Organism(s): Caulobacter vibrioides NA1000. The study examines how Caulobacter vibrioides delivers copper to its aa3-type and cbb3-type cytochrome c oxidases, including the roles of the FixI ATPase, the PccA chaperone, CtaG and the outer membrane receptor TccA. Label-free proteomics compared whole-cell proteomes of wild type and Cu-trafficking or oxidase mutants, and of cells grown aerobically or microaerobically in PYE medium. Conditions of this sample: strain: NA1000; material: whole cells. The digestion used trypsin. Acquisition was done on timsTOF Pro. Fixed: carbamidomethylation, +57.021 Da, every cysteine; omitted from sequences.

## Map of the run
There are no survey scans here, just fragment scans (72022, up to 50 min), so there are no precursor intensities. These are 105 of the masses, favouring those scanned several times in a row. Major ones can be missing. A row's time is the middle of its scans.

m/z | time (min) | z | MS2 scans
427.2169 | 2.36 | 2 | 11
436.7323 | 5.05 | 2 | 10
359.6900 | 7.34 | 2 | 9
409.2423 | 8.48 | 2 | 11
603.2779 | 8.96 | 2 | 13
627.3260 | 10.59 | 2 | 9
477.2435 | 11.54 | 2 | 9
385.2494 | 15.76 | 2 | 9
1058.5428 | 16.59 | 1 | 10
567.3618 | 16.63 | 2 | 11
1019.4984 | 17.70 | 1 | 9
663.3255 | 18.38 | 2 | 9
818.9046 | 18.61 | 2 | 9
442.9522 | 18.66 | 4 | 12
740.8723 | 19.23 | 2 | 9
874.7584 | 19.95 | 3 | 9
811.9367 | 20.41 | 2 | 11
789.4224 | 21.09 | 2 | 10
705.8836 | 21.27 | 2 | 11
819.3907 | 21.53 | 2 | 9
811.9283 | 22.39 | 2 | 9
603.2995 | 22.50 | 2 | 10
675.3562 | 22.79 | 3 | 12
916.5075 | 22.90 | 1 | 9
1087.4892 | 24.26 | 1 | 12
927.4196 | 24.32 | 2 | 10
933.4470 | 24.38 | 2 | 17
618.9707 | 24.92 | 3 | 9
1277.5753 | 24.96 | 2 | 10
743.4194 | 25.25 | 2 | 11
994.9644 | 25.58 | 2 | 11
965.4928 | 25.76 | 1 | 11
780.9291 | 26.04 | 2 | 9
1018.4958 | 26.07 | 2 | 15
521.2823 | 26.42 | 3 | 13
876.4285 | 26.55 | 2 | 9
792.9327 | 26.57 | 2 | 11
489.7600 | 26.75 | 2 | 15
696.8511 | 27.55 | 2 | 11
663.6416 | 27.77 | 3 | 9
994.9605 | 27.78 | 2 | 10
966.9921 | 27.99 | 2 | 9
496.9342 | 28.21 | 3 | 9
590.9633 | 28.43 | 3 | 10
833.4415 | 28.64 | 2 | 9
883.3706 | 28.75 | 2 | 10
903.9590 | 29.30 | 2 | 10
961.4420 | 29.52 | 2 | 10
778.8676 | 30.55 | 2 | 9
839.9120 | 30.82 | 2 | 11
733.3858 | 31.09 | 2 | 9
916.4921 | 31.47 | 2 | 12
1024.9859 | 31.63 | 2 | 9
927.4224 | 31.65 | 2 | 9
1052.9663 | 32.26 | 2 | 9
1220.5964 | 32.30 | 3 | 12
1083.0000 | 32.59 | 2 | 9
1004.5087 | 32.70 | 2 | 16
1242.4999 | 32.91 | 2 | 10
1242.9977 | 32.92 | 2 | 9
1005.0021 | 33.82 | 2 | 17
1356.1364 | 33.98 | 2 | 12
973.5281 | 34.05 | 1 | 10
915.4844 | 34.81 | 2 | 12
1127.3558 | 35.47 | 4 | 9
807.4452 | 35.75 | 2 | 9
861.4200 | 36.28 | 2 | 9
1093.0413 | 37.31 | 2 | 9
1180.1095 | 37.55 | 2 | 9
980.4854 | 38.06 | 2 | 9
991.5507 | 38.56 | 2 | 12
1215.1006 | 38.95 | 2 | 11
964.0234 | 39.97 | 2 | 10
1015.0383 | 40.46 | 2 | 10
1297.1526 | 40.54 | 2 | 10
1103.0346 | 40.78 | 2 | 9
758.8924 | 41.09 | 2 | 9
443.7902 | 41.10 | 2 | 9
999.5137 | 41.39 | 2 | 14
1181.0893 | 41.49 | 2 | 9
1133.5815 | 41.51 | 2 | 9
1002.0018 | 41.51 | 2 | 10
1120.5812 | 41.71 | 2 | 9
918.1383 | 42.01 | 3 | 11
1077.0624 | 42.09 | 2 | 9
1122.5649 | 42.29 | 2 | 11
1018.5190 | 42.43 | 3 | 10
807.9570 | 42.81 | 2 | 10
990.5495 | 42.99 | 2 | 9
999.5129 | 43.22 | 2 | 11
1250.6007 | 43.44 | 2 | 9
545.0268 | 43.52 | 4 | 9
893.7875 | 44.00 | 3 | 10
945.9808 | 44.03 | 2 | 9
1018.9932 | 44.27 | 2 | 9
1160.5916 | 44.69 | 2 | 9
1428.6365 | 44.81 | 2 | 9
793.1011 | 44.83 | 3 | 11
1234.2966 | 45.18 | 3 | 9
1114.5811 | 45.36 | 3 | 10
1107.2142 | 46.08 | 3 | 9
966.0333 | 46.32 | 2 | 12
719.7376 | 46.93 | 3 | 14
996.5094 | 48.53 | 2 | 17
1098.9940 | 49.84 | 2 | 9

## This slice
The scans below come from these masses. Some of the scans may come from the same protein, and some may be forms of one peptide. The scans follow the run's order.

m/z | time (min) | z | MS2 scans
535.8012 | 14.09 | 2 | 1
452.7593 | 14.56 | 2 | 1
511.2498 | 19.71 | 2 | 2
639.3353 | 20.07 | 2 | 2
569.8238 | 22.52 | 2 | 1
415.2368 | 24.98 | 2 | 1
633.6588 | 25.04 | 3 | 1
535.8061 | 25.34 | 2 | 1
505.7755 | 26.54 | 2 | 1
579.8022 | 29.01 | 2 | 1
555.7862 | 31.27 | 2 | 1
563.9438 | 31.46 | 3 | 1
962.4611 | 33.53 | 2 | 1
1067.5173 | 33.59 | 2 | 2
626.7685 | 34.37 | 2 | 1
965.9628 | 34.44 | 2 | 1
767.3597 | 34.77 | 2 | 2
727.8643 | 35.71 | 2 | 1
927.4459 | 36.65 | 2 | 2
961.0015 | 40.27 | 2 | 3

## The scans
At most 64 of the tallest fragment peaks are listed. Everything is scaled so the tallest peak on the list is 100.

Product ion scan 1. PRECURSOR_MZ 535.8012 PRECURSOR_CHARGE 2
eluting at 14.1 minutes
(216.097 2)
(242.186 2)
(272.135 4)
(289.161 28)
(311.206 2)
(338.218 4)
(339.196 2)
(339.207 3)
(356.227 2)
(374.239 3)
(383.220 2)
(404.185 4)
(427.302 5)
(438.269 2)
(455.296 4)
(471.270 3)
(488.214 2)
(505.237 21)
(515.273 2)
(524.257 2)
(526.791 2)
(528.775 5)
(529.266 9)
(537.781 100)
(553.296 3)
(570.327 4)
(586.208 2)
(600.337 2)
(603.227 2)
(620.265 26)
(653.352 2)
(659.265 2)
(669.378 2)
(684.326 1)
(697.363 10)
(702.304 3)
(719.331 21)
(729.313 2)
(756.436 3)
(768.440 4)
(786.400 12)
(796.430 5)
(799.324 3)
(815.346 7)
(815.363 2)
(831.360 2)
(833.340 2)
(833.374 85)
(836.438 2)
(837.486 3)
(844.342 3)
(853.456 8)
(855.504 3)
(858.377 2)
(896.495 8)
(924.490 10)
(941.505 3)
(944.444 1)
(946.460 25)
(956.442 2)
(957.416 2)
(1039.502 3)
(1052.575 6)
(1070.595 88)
Peptide: SQVRPEVGAK (prob. 90%)
Peak assignments: [(374.24, "y4"), (600.34, "y6 +PE"), (756.44, "y7 +R"), (855.50, "y8 +V"), (216.10, "b2 +SQ"), (471.27, "b4 +VR"), (697.36, "b6 +PE"), (796.43, "b7 +V"), (853.46, "b8 +G"), (924.49, "b9 +A"), (356.23, "y4-H2O"), (837.49, "y8-H2O"), (836.44, "b8-NH3"), (768.44, "a7"), (896.50, "a9"), (526.79, "prec-H2O(2+)"), (1070.60, "prec")]

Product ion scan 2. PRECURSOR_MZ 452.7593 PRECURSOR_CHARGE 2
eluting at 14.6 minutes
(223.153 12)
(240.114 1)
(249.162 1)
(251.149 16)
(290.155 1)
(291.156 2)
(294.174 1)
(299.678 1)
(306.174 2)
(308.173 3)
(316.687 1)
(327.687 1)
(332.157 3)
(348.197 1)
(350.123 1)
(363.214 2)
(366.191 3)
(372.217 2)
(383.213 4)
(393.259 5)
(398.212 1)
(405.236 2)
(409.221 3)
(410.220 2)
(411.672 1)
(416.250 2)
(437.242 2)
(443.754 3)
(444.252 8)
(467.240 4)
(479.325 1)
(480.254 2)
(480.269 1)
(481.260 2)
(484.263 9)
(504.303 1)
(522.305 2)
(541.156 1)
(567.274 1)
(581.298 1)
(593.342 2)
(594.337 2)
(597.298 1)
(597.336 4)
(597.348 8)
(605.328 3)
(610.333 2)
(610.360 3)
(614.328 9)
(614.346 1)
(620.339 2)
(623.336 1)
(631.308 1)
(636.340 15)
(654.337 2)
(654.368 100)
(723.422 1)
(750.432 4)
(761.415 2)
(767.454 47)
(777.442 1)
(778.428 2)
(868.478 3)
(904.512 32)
Peptide: HLGLTHAR (prob. 99%)
Peak assignments: [(383.21, "y3 +HAR"), (484.26, "y4 +T"), (597.35, "y5 +L"), (654.37, "y6 +G"), (327.69, "y6(2+)"), (767.45, "y7 +L"), (251.15, "b2 +HL"), (308.17, "b3 +G"), (522.31, "b5 +LT"), (366.19, "y3-NH3"), (467.24, "y4-NH3"), (750.43, "y7-NH3"), (223.15, "a2"), (443.75, "prec-H2O(2+)"), (444.25, "prec-NH3(2+)"), (904.51, "prec"), (409.22, "GLTH internal")]

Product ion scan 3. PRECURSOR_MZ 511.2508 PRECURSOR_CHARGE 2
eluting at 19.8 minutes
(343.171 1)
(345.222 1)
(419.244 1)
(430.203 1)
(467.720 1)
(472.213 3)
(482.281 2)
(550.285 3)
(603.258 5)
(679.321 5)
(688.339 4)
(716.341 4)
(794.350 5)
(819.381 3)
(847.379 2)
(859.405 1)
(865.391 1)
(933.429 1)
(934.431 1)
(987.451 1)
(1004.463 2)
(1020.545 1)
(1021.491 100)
Peptide: ARDEMLMR (prob. 99%)
Peak assignments: [(419.24, "y3 +LMR"), (550.29, "y4 +M"), (679.32, "y5 +E"), (794.35, "y6 +D"), (343.17, "b3 +ARD"), (472.21, "b4 +E"), (603.26, "b5 +M"), (716.34, "b6 +L"), (847.38, "b7 +M"), (933.43, "y7-NH3"), (688.34, "a6"), (819.38, "a7"), (1021.49, "prec"), (934.43, "y7-NH3+i")]

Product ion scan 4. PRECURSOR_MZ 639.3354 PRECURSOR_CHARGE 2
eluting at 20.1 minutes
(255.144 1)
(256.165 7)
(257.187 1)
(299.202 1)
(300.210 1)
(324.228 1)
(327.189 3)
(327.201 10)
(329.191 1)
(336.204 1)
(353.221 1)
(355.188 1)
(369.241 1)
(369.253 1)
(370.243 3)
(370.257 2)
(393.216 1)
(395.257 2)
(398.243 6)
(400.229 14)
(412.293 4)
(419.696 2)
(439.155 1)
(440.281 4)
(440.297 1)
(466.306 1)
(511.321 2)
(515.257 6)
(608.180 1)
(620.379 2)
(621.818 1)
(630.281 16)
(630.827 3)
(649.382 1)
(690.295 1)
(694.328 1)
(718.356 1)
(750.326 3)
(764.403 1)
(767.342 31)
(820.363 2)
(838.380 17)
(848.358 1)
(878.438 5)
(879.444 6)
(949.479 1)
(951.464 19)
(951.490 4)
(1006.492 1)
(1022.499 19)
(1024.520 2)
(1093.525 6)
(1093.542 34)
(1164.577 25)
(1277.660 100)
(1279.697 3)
Peptide: IAAALAHDDAGPR (prob. 99%)
Peak assignments: [(329.19, "y3 +GPR"), (400.23, "y4 +A"), (515.26, "y5 +D"), (630.28, "y6 +D"), (767.34, "y7 +H"), (838.38, "y8 +A"), (419.70, "y8(2+)"), (951.46, "y9 +L"), (1022.50, "y10 +A"), (1093.54, "y11 +A"), (1164.58, "y12 +A"), (256.17, "b3 +IAA"), (327.20, "b4 +A"), (440.28, "b5 +L"), (511.32, "b6 +A"), (878.44, "b9 +HDD"), (949.48, "b10 +A"), (1006.49, "b11 +G"), (255.14, "y2-NH3"), (750.33, "y7-NH3"), (820.36, "y8-H2O"), (412.29, "a5"), (630.83, "prec-NH3(2+)"), (1277.66, "prec"), (439.16, "AHDD internal")]

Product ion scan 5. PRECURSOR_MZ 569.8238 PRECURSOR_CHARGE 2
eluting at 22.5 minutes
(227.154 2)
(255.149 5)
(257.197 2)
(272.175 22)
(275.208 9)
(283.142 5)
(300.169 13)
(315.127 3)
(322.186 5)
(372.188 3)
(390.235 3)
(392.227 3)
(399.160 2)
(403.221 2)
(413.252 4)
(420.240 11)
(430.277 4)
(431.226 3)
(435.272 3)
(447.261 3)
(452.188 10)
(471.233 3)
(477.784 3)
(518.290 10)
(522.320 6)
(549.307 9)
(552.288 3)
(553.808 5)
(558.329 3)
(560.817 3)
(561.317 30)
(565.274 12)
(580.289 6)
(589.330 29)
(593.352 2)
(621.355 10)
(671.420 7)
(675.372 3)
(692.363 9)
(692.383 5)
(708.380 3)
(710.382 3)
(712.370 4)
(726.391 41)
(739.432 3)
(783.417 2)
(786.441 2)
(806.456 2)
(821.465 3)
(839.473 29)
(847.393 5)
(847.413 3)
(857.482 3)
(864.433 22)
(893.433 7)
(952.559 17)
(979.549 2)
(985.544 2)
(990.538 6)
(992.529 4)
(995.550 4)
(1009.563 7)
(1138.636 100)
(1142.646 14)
Peptide: WLLHAAGDKK (prob. 99%)
Peak assignments: [(275.21, "y2 +KK"), (390.24, "y3 +D"), (447.26, "y4 +G"), (518.29, "y5 +A"), (589.33, "y6 +A"), (726.39, "y7 +H"), (839.47, "y8 +L"), (420.24, "y8(2+)"), (952.56, "y9 +L"), (300.17, "b2 +WL"), (413.25, "b3 +L"), (621.36, "b5 +HA"), (692.38, "b6 +A"), (864.43, "b8 +GD"), (992.53, "b9 +K"), (257.20, "y2-H2O"), (708.38, "y7-H2O"), (821.47, "y8-H2O"), (272.18, "a2"), (593.35, "a5"), (560.82, "prec-H2O(2+)"), (561.32, "prec-NH3(2+)"), (1138.64, "prec"), (315.13, "AAGD internal"), (322.19, "LHA internal"), (372.19, "AGDK internal"), (435.27, "LLHA internal")]

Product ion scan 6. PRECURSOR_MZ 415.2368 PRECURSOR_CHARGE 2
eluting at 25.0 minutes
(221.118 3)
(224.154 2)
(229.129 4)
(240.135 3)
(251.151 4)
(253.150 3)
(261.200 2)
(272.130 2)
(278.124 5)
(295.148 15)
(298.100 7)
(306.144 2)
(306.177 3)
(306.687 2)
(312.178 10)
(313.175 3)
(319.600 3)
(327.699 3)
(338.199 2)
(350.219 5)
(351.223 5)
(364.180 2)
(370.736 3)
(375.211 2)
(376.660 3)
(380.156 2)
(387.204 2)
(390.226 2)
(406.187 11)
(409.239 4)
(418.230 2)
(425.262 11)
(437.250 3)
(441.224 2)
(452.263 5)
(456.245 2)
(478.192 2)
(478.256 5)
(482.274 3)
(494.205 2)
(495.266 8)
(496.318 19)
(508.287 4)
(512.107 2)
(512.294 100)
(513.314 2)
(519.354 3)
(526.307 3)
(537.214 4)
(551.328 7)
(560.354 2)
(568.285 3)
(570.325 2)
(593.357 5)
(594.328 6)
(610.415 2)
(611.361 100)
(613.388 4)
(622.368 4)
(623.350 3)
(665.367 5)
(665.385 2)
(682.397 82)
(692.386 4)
Peptide: FAVSLHR (prob. 99%)
Peak assignments: [(312.18, "y2 +HR"), (425.26, "y3 +L"), (512.29, "y4 +S"), (611.36, "y5 +V"), (682.40, "y6 +A"), (295.15, "y2-NH3"), (495.27, "y4-NH3"), (593.36, "y5-H2O"), (665.37, "y6-NH3"), (387.20, "b4-H2O"), (251.15, "LH internal"), (437.25, "VSLH internal")]

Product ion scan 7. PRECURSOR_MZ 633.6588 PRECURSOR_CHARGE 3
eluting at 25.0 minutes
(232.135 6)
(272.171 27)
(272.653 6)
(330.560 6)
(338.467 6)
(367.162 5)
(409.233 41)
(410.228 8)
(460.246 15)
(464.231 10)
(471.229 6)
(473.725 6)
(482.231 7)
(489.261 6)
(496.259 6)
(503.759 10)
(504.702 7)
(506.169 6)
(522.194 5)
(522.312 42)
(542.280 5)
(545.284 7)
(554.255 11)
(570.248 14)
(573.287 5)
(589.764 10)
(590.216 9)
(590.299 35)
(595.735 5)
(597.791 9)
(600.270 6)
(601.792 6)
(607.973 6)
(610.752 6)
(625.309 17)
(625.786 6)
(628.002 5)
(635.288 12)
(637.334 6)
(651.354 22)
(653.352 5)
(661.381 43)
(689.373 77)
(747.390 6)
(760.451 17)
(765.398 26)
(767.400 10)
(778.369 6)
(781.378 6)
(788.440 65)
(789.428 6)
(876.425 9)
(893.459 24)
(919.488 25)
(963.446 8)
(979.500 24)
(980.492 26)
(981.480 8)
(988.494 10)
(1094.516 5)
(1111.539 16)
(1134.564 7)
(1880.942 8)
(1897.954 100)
Peptide: FRGQTVVMSQNEIHPR (prob. 99%)
Peak assignments: [(272.17, "y2 +PR"), (409.23, "y3 +H"), (522.31, "y4 +I"), (651.35, "y5 +E"), (765.40, "y6 +N"), (893.46, "y7 +Q"), (980.49, "y8 +S"), (1111.54, "y9 +M"), (489.26, "b4"), (590.30, "b5 +T"), (689.37, "b6 +V"), (788.44, "b7 +V"), (919.49, "b8 +M"), (460.25, "b8(2+)"), (503.76, "b9(2+) +S"), (1134.56, "b10 +Q"), (747.39, "y6-H2O"), (876.43, "y7-NH3"), (963.45, "y8-NH3"), (482.23, "y8-NH3(2+)"), (1094.52, "y9-NH3"), (573.29, "b5-NH3"), (988.49, "b9-H2O"), (661.38, "a6"), (760.45, "a7")]

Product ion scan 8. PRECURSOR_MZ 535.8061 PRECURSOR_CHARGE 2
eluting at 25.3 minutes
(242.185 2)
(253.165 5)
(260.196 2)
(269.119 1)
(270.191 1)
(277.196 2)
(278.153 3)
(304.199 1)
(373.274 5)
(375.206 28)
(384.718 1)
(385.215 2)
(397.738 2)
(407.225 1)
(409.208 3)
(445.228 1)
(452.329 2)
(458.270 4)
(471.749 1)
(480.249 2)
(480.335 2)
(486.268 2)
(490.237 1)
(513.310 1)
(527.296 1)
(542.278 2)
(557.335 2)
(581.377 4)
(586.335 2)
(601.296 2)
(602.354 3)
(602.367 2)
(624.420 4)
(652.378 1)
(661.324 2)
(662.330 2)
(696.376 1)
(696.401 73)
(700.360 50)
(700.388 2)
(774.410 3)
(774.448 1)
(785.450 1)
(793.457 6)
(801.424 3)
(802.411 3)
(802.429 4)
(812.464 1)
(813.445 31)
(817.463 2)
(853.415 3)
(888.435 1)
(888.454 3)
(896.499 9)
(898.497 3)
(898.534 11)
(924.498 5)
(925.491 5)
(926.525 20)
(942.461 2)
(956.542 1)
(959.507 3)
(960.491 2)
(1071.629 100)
Peptide: LRPLTDPMK (prob. 99%)
Peak assignments: [(278.15, "y2 +MK"), (375.21, "y3 +P"), (490.24, "y4 +D"), (801.42, "y7 +PLT"), (270.19, "b2 +LR"), (480.34, "b4 +PL"), (581.38, "b5 +T"), (696.40, "b6 +D"), (793.46, "b7 +P"), (924.50, "b8 +M"), (253.17, "b2-NH3"), (896.50, "a8"), (527.30, "prec-NH3(2+)")]

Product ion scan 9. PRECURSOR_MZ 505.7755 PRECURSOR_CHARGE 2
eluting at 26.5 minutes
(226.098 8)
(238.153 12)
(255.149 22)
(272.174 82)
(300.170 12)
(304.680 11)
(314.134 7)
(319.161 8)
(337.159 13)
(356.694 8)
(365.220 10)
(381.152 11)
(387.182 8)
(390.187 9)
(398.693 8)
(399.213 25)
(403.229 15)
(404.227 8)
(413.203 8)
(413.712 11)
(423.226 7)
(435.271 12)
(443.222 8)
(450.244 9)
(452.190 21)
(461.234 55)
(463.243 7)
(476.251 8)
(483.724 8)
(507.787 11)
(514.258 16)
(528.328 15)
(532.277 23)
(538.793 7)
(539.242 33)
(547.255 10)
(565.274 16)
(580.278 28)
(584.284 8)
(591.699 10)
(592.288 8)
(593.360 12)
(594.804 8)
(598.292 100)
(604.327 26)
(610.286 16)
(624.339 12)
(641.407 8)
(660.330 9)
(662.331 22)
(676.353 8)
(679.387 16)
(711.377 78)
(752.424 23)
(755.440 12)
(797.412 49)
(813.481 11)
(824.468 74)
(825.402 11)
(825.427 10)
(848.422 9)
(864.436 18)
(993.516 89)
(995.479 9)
Compared with scan 5, this peptide measures about 128.10 Da lighter. Recurring here: that scan's b2 and b8. Shifted by that mass: that scan's y4 to 319.16 (y3 here), y6 to 461.23 (y5 here), y7 to 598.29 (y6 here), y8 to 711.38 (y7 here), y9 to 824.47 (y8 here).
Peptide: WLLHAAGDK (prob. 99%)
Peak assignments: [(319.16, "y3 +GDK"), (461.23, "y5 +AA"), (598.29, "y6 +H"), (711.38, "y7 +L"), (824.47, "y8 +L"), (300.17, "b2 +WL"), (864.44, "b8"), (443.22, "y5-H2O"), (580.28, "y6-H2O"), (272.17, "a2"), (337.16, "HAAG internal"), (435.27, "LLHA internal")]

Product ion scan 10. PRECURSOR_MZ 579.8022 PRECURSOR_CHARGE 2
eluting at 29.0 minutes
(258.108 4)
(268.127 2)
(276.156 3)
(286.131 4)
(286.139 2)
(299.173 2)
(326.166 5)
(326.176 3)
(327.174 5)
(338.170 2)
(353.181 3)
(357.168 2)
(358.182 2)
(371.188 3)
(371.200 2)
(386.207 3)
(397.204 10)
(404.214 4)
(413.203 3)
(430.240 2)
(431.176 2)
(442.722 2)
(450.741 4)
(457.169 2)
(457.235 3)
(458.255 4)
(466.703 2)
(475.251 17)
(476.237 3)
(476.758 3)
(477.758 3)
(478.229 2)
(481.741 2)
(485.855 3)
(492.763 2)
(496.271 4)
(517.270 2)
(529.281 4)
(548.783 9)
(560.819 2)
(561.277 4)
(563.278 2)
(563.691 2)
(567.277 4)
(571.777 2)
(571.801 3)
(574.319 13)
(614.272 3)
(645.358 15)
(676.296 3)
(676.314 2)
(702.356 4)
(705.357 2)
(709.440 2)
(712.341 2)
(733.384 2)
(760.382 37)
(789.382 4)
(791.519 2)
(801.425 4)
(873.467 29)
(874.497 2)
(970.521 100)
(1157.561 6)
Peptide: TSPLDAVAQEK (prob. 99%)
Peak assignments: [(276.16, "y2 +EK"), (404.21, "y3 +Q"), (475.25, "y4 +A"), (574.32, "y5 +V"), (645.36, "y6 +A"), (760.38, "y7 +D"), (873.47, "y8 +L"), (970.52, "y9 +P"), (529.28, "y10(2+) +S"), (286.14, "b3 +TSP"), (386.21, "y3-H2O"), (476.76, "y9-H2O(2+)"), (268.13, "b3-H2O"), (567.28, "b6-H2O"), (258.11, "QE internal"), (299.17, "VAQ internal"), (413.20, "SPLD internal")]

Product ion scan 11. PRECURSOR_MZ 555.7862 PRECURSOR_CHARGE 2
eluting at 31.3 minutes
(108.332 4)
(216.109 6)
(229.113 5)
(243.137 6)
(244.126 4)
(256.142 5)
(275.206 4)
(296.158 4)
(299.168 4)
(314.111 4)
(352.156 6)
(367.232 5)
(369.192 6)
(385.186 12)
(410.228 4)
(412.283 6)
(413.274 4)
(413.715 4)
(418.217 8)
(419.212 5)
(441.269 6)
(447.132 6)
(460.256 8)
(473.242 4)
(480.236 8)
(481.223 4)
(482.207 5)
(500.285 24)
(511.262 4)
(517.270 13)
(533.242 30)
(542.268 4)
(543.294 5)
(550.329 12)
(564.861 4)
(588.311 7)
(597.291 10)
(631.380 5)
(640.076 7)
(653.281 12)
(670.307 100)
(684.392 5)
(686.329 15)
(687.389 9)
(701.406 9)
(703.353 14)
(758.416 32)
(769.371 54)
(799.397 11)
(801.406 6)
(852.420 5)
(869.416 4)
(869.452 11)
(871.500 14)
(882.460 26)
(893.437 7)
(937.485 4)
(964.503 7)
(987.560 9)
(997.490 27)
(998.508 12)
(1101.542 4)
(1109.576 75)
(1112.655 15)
Peptide: LDIVHDGWR (prob. 99%)
Peak assignments: [(418.22, "y3 +GWR"), (533.24, "y4 +D"), (670.31, "y5 +H"), (769.37, "y6 +V"), (385.19, "y6(2+)"), (882.46, "y7 +I"), (997.49, "y8 +D"), (441.27, "b4"), (653.28, "y5-NH3"), (413.27, "a4")]

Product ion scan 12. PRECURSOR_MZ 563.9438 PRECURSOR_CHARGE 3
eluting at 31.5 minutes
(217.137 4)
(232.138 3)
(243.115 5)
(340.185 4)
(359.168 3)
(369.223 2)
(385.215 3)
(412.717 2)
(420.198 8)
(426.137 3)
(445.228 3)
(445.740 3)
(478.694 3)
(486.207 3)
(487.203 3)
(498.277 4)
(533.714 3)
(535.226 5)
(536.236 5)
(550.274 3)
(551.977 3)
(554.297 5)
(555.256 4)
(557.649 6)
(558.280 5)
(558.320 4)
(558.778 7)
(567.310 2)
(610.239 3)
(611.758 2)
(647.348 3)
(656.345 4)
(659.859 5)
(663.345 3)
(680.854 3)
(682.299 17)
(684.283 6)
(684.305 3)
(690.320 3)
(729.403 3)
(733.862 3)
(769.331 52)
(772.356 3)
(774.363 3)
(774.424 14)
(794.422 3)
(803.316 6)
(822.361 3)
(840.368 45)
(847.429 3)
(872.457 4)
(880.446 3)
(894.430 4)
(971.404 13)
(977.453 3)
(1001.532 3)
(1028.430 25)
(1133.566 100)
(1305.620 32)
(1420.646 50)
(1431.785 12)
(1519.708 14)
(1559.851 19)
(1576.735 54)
Peptide: LGVDGDPFDTASPSRR (prob. 90%)
Peak assignments: [(774.42, "y7"), (445.23, "y8(2+) +D"), (1133.57, "y10 +PF"), (1305.62, "y12 +GD"), (1420.65, "y13 +D"), (1519.71, "y14 +V"), (1576.74, "y15 +G"), (498.28, "y4-NH3"), (656.35, "y6-NH3"), (558.78, "y10-NH3(2+)")]
Probable second peptide in the scan: VGMASFDMNR [z=2] - y4 535.23, y5 682.30, y6 769.33, y7 840.37, y8 971.40, y9 1028.43

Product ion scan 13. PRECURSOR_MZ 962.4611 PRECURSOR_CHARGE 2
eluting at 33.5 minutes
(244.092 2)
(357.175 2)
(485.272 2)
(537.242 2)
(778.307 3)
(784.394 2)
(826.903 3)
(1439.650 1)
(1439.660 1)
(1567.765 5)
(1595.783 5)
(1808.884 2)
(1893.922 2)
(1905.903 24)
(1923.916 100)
Peptide: no peptide assigned

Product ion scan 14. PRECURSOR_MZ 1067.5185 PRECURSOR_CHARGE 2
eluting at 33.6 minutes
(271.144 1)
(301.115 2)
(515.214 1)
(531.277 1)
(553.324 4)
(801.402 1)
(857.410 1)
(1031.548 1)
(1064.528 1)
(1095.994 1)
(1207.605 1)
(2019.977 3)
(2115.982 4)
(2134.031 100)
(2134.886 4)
Peptide: NDAVDVEIAPSAHFDHGLAR (prob. 90%)
Peak assignments: [(553.32, "y5"), (1207.61, "y11"), (2019.98, "y19"), (301.12, "b3 +NDA"), (515.21, "b5 +VD"), (801.40, "y15-H2O(2+)"), (2134.03, "prec")]

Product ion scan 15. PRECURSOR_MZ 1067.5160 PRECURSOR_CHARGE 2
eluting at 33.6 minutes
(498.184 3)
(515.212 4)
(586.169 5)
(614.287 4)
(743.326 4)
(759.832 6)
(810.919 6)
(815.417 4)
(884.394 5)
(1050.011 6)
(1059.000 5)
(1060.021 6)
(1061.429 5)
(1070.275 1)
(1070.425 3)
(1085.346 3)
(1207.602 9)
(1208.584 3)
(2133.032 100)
Peptide: NDAVDVEIAPSAHFDHGLAR (prob. 90%)
Peak assignments: [(815.42, "y7"), (1207.60, "y11"), (515.21, "b5"), (614.29, "b6 +V"), (743.33, "b7 +E"), (498.18, "b5-NH3"), (1059.00, "prec-NH3(2+)")]

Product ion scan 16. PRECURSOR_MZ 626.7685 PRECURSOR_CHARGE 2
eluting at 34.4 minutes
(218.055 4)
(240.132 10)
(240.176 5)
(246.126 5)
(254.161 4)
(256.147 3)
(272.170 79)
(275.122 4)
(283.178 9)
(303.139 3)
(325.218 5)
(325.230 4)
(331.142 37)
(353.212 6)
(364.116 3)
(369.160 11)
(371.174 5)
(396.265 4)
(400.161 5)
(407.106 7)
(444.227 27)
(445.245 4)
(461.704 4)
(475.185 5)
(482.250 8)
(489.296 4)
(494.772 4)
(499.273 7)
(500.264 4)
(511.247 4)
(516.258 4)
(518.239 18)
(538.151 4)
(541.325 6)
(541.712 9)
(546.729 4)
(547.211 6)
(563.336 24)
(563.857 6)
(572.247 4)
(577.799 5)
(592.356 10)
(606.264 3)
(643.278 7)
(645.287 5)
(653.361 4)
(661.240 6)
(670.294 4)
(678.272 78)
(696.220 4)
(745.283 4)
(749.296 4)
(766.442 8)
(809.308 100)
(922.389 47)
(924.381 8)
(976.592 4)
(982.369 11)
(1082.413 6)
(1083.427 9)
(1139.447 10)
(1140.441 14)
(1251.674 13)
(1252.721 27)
Peptide: LGCLMCMDPR (prob. 99%)
Peak assignments: [(272.17, "y2 +PR"), (518.24, "y4 +MD"), (678.27, "y5 +C"), (809.31, "y6 +M"), (922.39, "y7 +L"), (461.70, "y7(2+)"), (1082.41, "y8 +C"), (541.71, "y8(2+)"), (1139.45, "y9 +G"), (331.14, "b3 +LGC"), (444.23, "b4 +L"), (254.16, "y2-H2O"), (661.24, "y5-NH3"), (407.11, "CMD internal"), (1140.44, "y9+i")]

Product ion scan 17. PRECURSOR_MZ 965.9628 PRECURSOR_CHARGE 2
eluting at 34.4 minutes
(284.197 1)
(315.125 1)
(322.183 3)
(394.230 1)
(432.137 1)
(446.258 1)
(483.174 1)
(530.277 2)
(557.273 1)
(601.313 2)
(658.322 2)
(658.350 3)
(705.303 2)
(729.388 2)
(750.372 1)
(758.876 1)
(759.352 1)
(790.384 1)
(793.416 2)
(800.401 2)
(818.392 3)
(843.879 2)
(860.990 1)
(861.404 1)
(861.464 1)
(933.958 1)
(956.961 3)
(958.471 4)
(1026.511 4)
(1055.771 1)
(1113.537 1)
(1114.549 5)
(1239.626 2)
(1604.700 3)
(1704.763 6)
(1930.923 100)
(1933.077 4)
Peptide: LITSCGWSPEAAGAHAFR (prob. 99%)
Peak assignments: [(322.18, "y2 +FR"), (530.28, "y4 +HA"), (601.31, "y5 +A"), (658.35, "y6 +G"), (729.39, "y7 +A"), (800.40, "y8 +A"), (1026.51, "y10 +PE"), (1113.54, "y11 +S"), (557.27, "y11(2+)"), (1704.76, "y16"), (818.39, "b7"), (843.88, "y16-H2O(2+)"), (790.38, "a7"), (956.96, "prec-H2O(2+)"), (1930.92, "prec")]

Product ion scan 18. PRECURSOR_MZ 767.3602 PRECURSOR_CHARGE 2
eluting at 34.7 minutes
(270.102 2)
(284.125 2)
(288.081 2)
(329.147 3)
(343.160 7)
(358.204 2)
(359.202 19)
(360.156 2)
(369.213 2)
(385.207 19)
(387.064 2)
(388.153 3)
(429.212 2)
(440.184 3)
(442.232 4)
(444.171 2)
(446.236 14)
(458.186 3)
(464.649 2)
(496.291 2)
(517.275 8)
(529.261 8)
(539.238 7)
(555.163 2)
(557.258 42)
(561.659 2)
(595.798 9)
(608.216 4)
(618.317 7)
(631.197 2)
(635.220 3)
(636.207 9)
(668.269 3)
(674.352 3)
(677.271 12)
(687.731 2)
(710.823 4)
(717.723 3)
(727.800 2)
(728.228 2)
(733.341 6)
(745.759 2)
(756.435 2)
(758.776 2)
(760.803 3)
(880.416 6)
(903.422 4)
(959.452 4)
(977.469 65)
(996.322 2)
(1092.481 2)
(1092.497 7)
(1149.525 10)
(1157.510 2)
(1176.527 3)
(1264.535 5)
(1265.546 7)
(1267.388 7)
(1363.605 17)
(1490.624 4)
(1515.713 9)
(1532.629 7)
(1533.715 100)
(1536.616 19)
Compared with scan 12, the neutral mass is about 156.10 Da lighter. Moved by the same mass: that scan's y7 to 618.32 (y6 here), y10 to 977.47 (y9 here), y12 to 1149.53 (y11 here), y13 to 1264.54 (y12 here), y14 to 1363.61 (y13 here).
Peptide: LGVDGDPFDTASPSR (prob. 99%)
Peak assignments: [(359.20, "y3 +PSR"), (446.24, "y4 +S"), (517.28, "y5 +A"), (618.32, "y6 +T"), (733.34, "y7 +D"), (880.42, "y8 +F"), (977.47, "y9 +P"), (1092.50, "y10 +D"), (1149.53, "y11 +G"), (1264.54, "y12 +D"), (1363.61, "y13 +V"), (710.82, "y14(2+) +G"), (385.21, "b4"), (442.23, "b5 +G"), (557.26, "b6 +D"), (429.21, "y4-NH3"), (959.45, "y9-H2O"), (539.24, "b6-H2O"), (1157.51, "b12-H2O"), (529.26, "a6"), (1533.72, "prec"), (288.08, "DGD internal"), (329.15, "GVDG internal"), (343.16, "ASPS internal"), (360.16, "DPF internal")]

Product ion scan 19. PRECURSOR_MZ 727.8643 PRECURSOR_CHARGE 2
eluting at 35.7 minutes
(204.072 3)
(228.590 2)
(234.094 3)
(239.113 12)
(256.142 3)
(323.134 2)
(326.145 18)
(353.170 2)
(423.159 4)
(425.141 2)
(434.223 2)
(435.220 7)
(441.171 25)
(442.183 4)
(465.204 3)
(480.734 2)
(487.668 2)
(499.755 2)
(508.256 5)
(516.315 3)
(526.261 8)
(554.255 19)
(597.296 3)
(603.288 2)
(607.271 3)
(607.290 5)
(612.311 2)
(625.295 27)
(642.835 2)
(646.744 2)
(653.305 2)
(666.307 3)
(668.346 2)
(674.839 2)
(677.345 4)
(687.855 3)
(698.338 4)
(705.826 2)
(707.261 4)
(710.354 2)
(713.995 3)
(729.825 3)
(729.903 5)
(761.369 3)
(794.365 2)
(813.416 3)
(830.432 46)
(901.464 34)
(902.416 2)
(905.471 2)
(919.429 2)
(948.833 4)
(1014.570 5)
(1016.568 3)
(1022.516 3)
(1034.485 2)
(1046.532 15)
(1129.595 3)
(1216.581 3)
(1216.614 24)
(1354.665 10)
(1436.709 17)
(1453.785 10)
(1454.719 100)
Peptide: THSDIAPWICVR (prob. 99%)
Peak assignments: [(434.22, "y3 +CVR"), (830.43, "y6 +PWI"), (901.46, "y7 +A"), (1014.57, "y8 +I"), (1129.60, "y9 +D"), (1216.61, "y10 +S"), (677.35, "y11(2+) +H"), (239.11, "b2 +TH"), (326.15, "b3 +S"), (441.17, "b4 +D"), (554.26, "b5 +I"), (625.30, "b6 +A"), (813.42, "y6-NH3"), (668.35, "y11-H2O(2+)"), (423.16, "b4-H2O"), (607.29, "b6-H2O"), (526.26, "a5"), (597.30, "a6"), (1454.72, "prec")]

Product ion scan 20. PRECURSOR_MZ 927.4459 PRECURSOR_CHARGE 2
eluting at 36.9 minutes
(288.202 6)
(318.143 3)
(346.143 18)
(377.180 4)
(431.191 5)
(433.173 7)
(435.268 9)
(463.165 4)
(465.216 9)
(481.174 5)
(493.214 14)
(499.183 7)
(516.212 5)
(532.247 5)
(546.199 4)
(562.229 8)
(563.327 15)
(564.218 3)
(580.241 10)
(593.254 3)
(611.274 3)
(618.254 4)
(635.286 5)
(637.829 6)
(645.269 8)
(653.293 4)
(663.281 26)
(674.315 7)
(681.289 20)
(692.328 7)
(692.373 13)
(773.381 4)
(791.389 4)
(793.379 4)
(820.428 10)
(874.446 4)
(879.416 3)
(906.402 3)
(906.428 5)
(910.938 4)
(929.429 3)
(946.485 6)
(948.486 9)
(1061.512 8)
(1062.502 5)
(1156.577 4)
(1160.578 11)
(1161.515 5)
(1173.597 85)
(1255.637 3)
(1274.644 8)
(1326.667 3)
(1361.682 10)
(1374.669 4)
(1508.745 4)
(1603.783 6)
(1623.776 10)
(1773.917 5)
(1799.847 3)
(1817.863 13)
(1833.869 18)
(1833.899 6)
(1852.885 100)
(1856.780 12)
Peptide: VMDFSTPQQQEQFLR (prob. 99%)
Peak assignments: [(288.20, "y2 +LR"), (435.27, "y3 +F"), (563.33, "y4 +Q"), (692.37, "y5 +E"), (820.43, "y6 +Q"), (948.49, "y7 +Q"), (1173.60, "y9 +PQ"), (1274.64, "y10 +T"), (637.83, "y10(2+)"), (1361.68, "y11 +S"), (1508.75, "y12 +F"), (1623.78, "y13 +D"), (346.14, "b3 +VMD"), (493.21, "b4 +F"), (580.24, "b5 +S"), (681.29, "b6 +T"), (906.40, "b8 +PQ"), (1156.58, "y9-NH3"), (562.23, "b5-H2O"), (663.28, "b6-H2O"), (318.14, "a3"), (465.22, "a4"), (653.29, "a6"), (481.17, "MDFS internal"), (611.27, "PQQQE internal")]
Probable second peptide in the scan: TFGATDVVDASQVDDIAK [z=2] - b4 377.18, b6 593.25, b8 791.39, y9 946.49, y10 1061.51, y11 1160.58, y13 1374.67, y16 1603.78

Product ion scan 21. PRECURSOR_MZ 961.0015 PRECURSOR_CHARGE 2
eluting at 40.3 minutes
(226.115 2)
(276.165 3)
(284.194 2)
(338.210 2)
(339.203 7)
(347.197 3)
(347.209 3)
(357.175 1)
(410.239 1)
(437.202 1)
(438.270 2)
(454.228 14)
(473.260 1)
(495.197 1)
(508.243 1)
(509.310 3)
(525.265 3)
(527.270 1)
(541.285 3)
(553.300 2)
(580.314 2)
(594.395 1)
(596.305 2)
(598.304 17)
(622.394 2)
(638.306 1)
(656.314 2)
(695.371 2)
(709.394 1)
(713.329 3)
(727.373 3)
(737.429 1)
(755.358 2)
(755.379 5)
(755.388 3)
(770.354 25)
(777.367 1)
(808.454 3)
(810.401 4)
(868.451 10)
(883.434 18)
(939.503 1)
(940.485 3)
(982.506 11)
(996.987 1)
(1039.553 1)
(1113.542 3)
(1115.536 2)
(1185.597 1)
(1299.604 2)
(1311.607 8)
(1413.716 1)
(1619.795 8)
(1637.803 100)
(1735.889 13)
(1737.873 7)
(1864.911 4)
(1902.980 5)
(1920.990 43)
Peptide: ALVPQLDAMVLGDGGHATR (prob. 99%)
Peak assignments: [(276.17, "y2 +TR"), (347.21, "y3 +A"), (541.29, "y5 +GH"), (598.30, "y6 +G"), (713.33, "y7 +D"), (770.35, "y8 +G"), (883.43, "y9 +L"), (982.51, "y10 +V"), (1113.54, "y11 +M"), (1299.60, "y13 +DA"), (1637.80, "y16 +PQL"), (284.19, "b3 +ALV"), (509.31, "b5 +PQ"), (622.39, "b6 +L"), (737.43, "b7 +D"), (808.45, "b8 +A"), (939.50, "b9 +M"), (1619.80, "y16-H2O"), (810.40, "y16-H2O(2+)"), (594.40, "a6"), (1920.99, "prec"), (339.20, "PQL internal"), (357.18, "QLD internal"), (438.27, "LVPQ internal"), (454.23, "PQLD internal"), (525.27, "PQLDA internal")]

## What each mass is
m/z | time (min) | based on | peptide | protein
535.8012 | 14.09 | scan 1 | SQVRPEVGAK | fzlC
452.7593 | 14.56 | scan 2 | HLGLTHAR | fzlC
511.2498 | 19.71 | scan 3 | ARDEMLMR | ppk2
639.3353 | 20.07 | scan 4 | IAAALAHDDAGPR | fzlC
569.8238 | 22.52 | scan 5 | WLLHAAGDKK | ppk2
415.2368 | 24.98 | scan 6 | FAVSLHR | fzlC
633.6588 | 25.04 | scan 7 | FRGQTVVMSQNEIHPR | flhA
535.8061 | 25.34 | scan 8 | LRPLTDPMK | rlmJ
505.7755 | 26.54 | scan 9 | WLLHAAGDK | ppk2
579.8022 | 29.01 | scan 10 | TSPLDAVAQEK | ppk2
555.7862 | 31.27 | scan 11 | LDIVHDGWR | fzlC
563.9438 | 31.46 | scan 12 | LGVDGDPFDTASPSRR | fzlC
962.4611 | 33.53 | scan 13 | unassigned | -
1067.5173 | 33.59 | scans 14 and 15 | NDAVDVEIAPSAHFDHGLAR | fzlC
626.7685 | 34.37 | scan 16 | LGCLMCMDPR | flhA
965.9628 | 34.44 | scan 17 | LITSCGWSPEAAGAHAFR | fzlC
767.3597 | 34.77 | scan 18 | LGVDGDPFDTASPSR | fzlC
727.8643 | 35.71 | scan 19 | THSDIAPWICVR | ppk2
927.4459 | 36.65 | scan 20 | VMDFSTPQQQEQFLR | ppk2
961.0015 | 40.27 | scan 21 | ALVPQLDAMVLGDGGHATR | fzlC

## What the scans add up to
- Scans 1, 2, 4, 6, 11, 12, 14, 15, 17, 18 and 21: 10 peptides of FtsZ-localized protein C (fzlC, A0A0H3C3S1). These scans cover residues 87-109, 227-245, 310-322, 374-391, 442-458, 529-548 and 557-566 of its 576 residues.
- Scans 3, 5, 9, 10, 19 and 20: 6 peptides of ADP/GDP-polyphosphate phosphotransferase (ppk2, A0A0H3CBT8). These scans cover residues 107-121, 166-176, 183-202 and 216-225 of its 253 residues.
- Scans 7 and 16: 2 peptides of Flagellar biosynthesis protein FlhA (flhA, Q03845). These scans cover residues 440-449 and 676-691 of its 700 residues.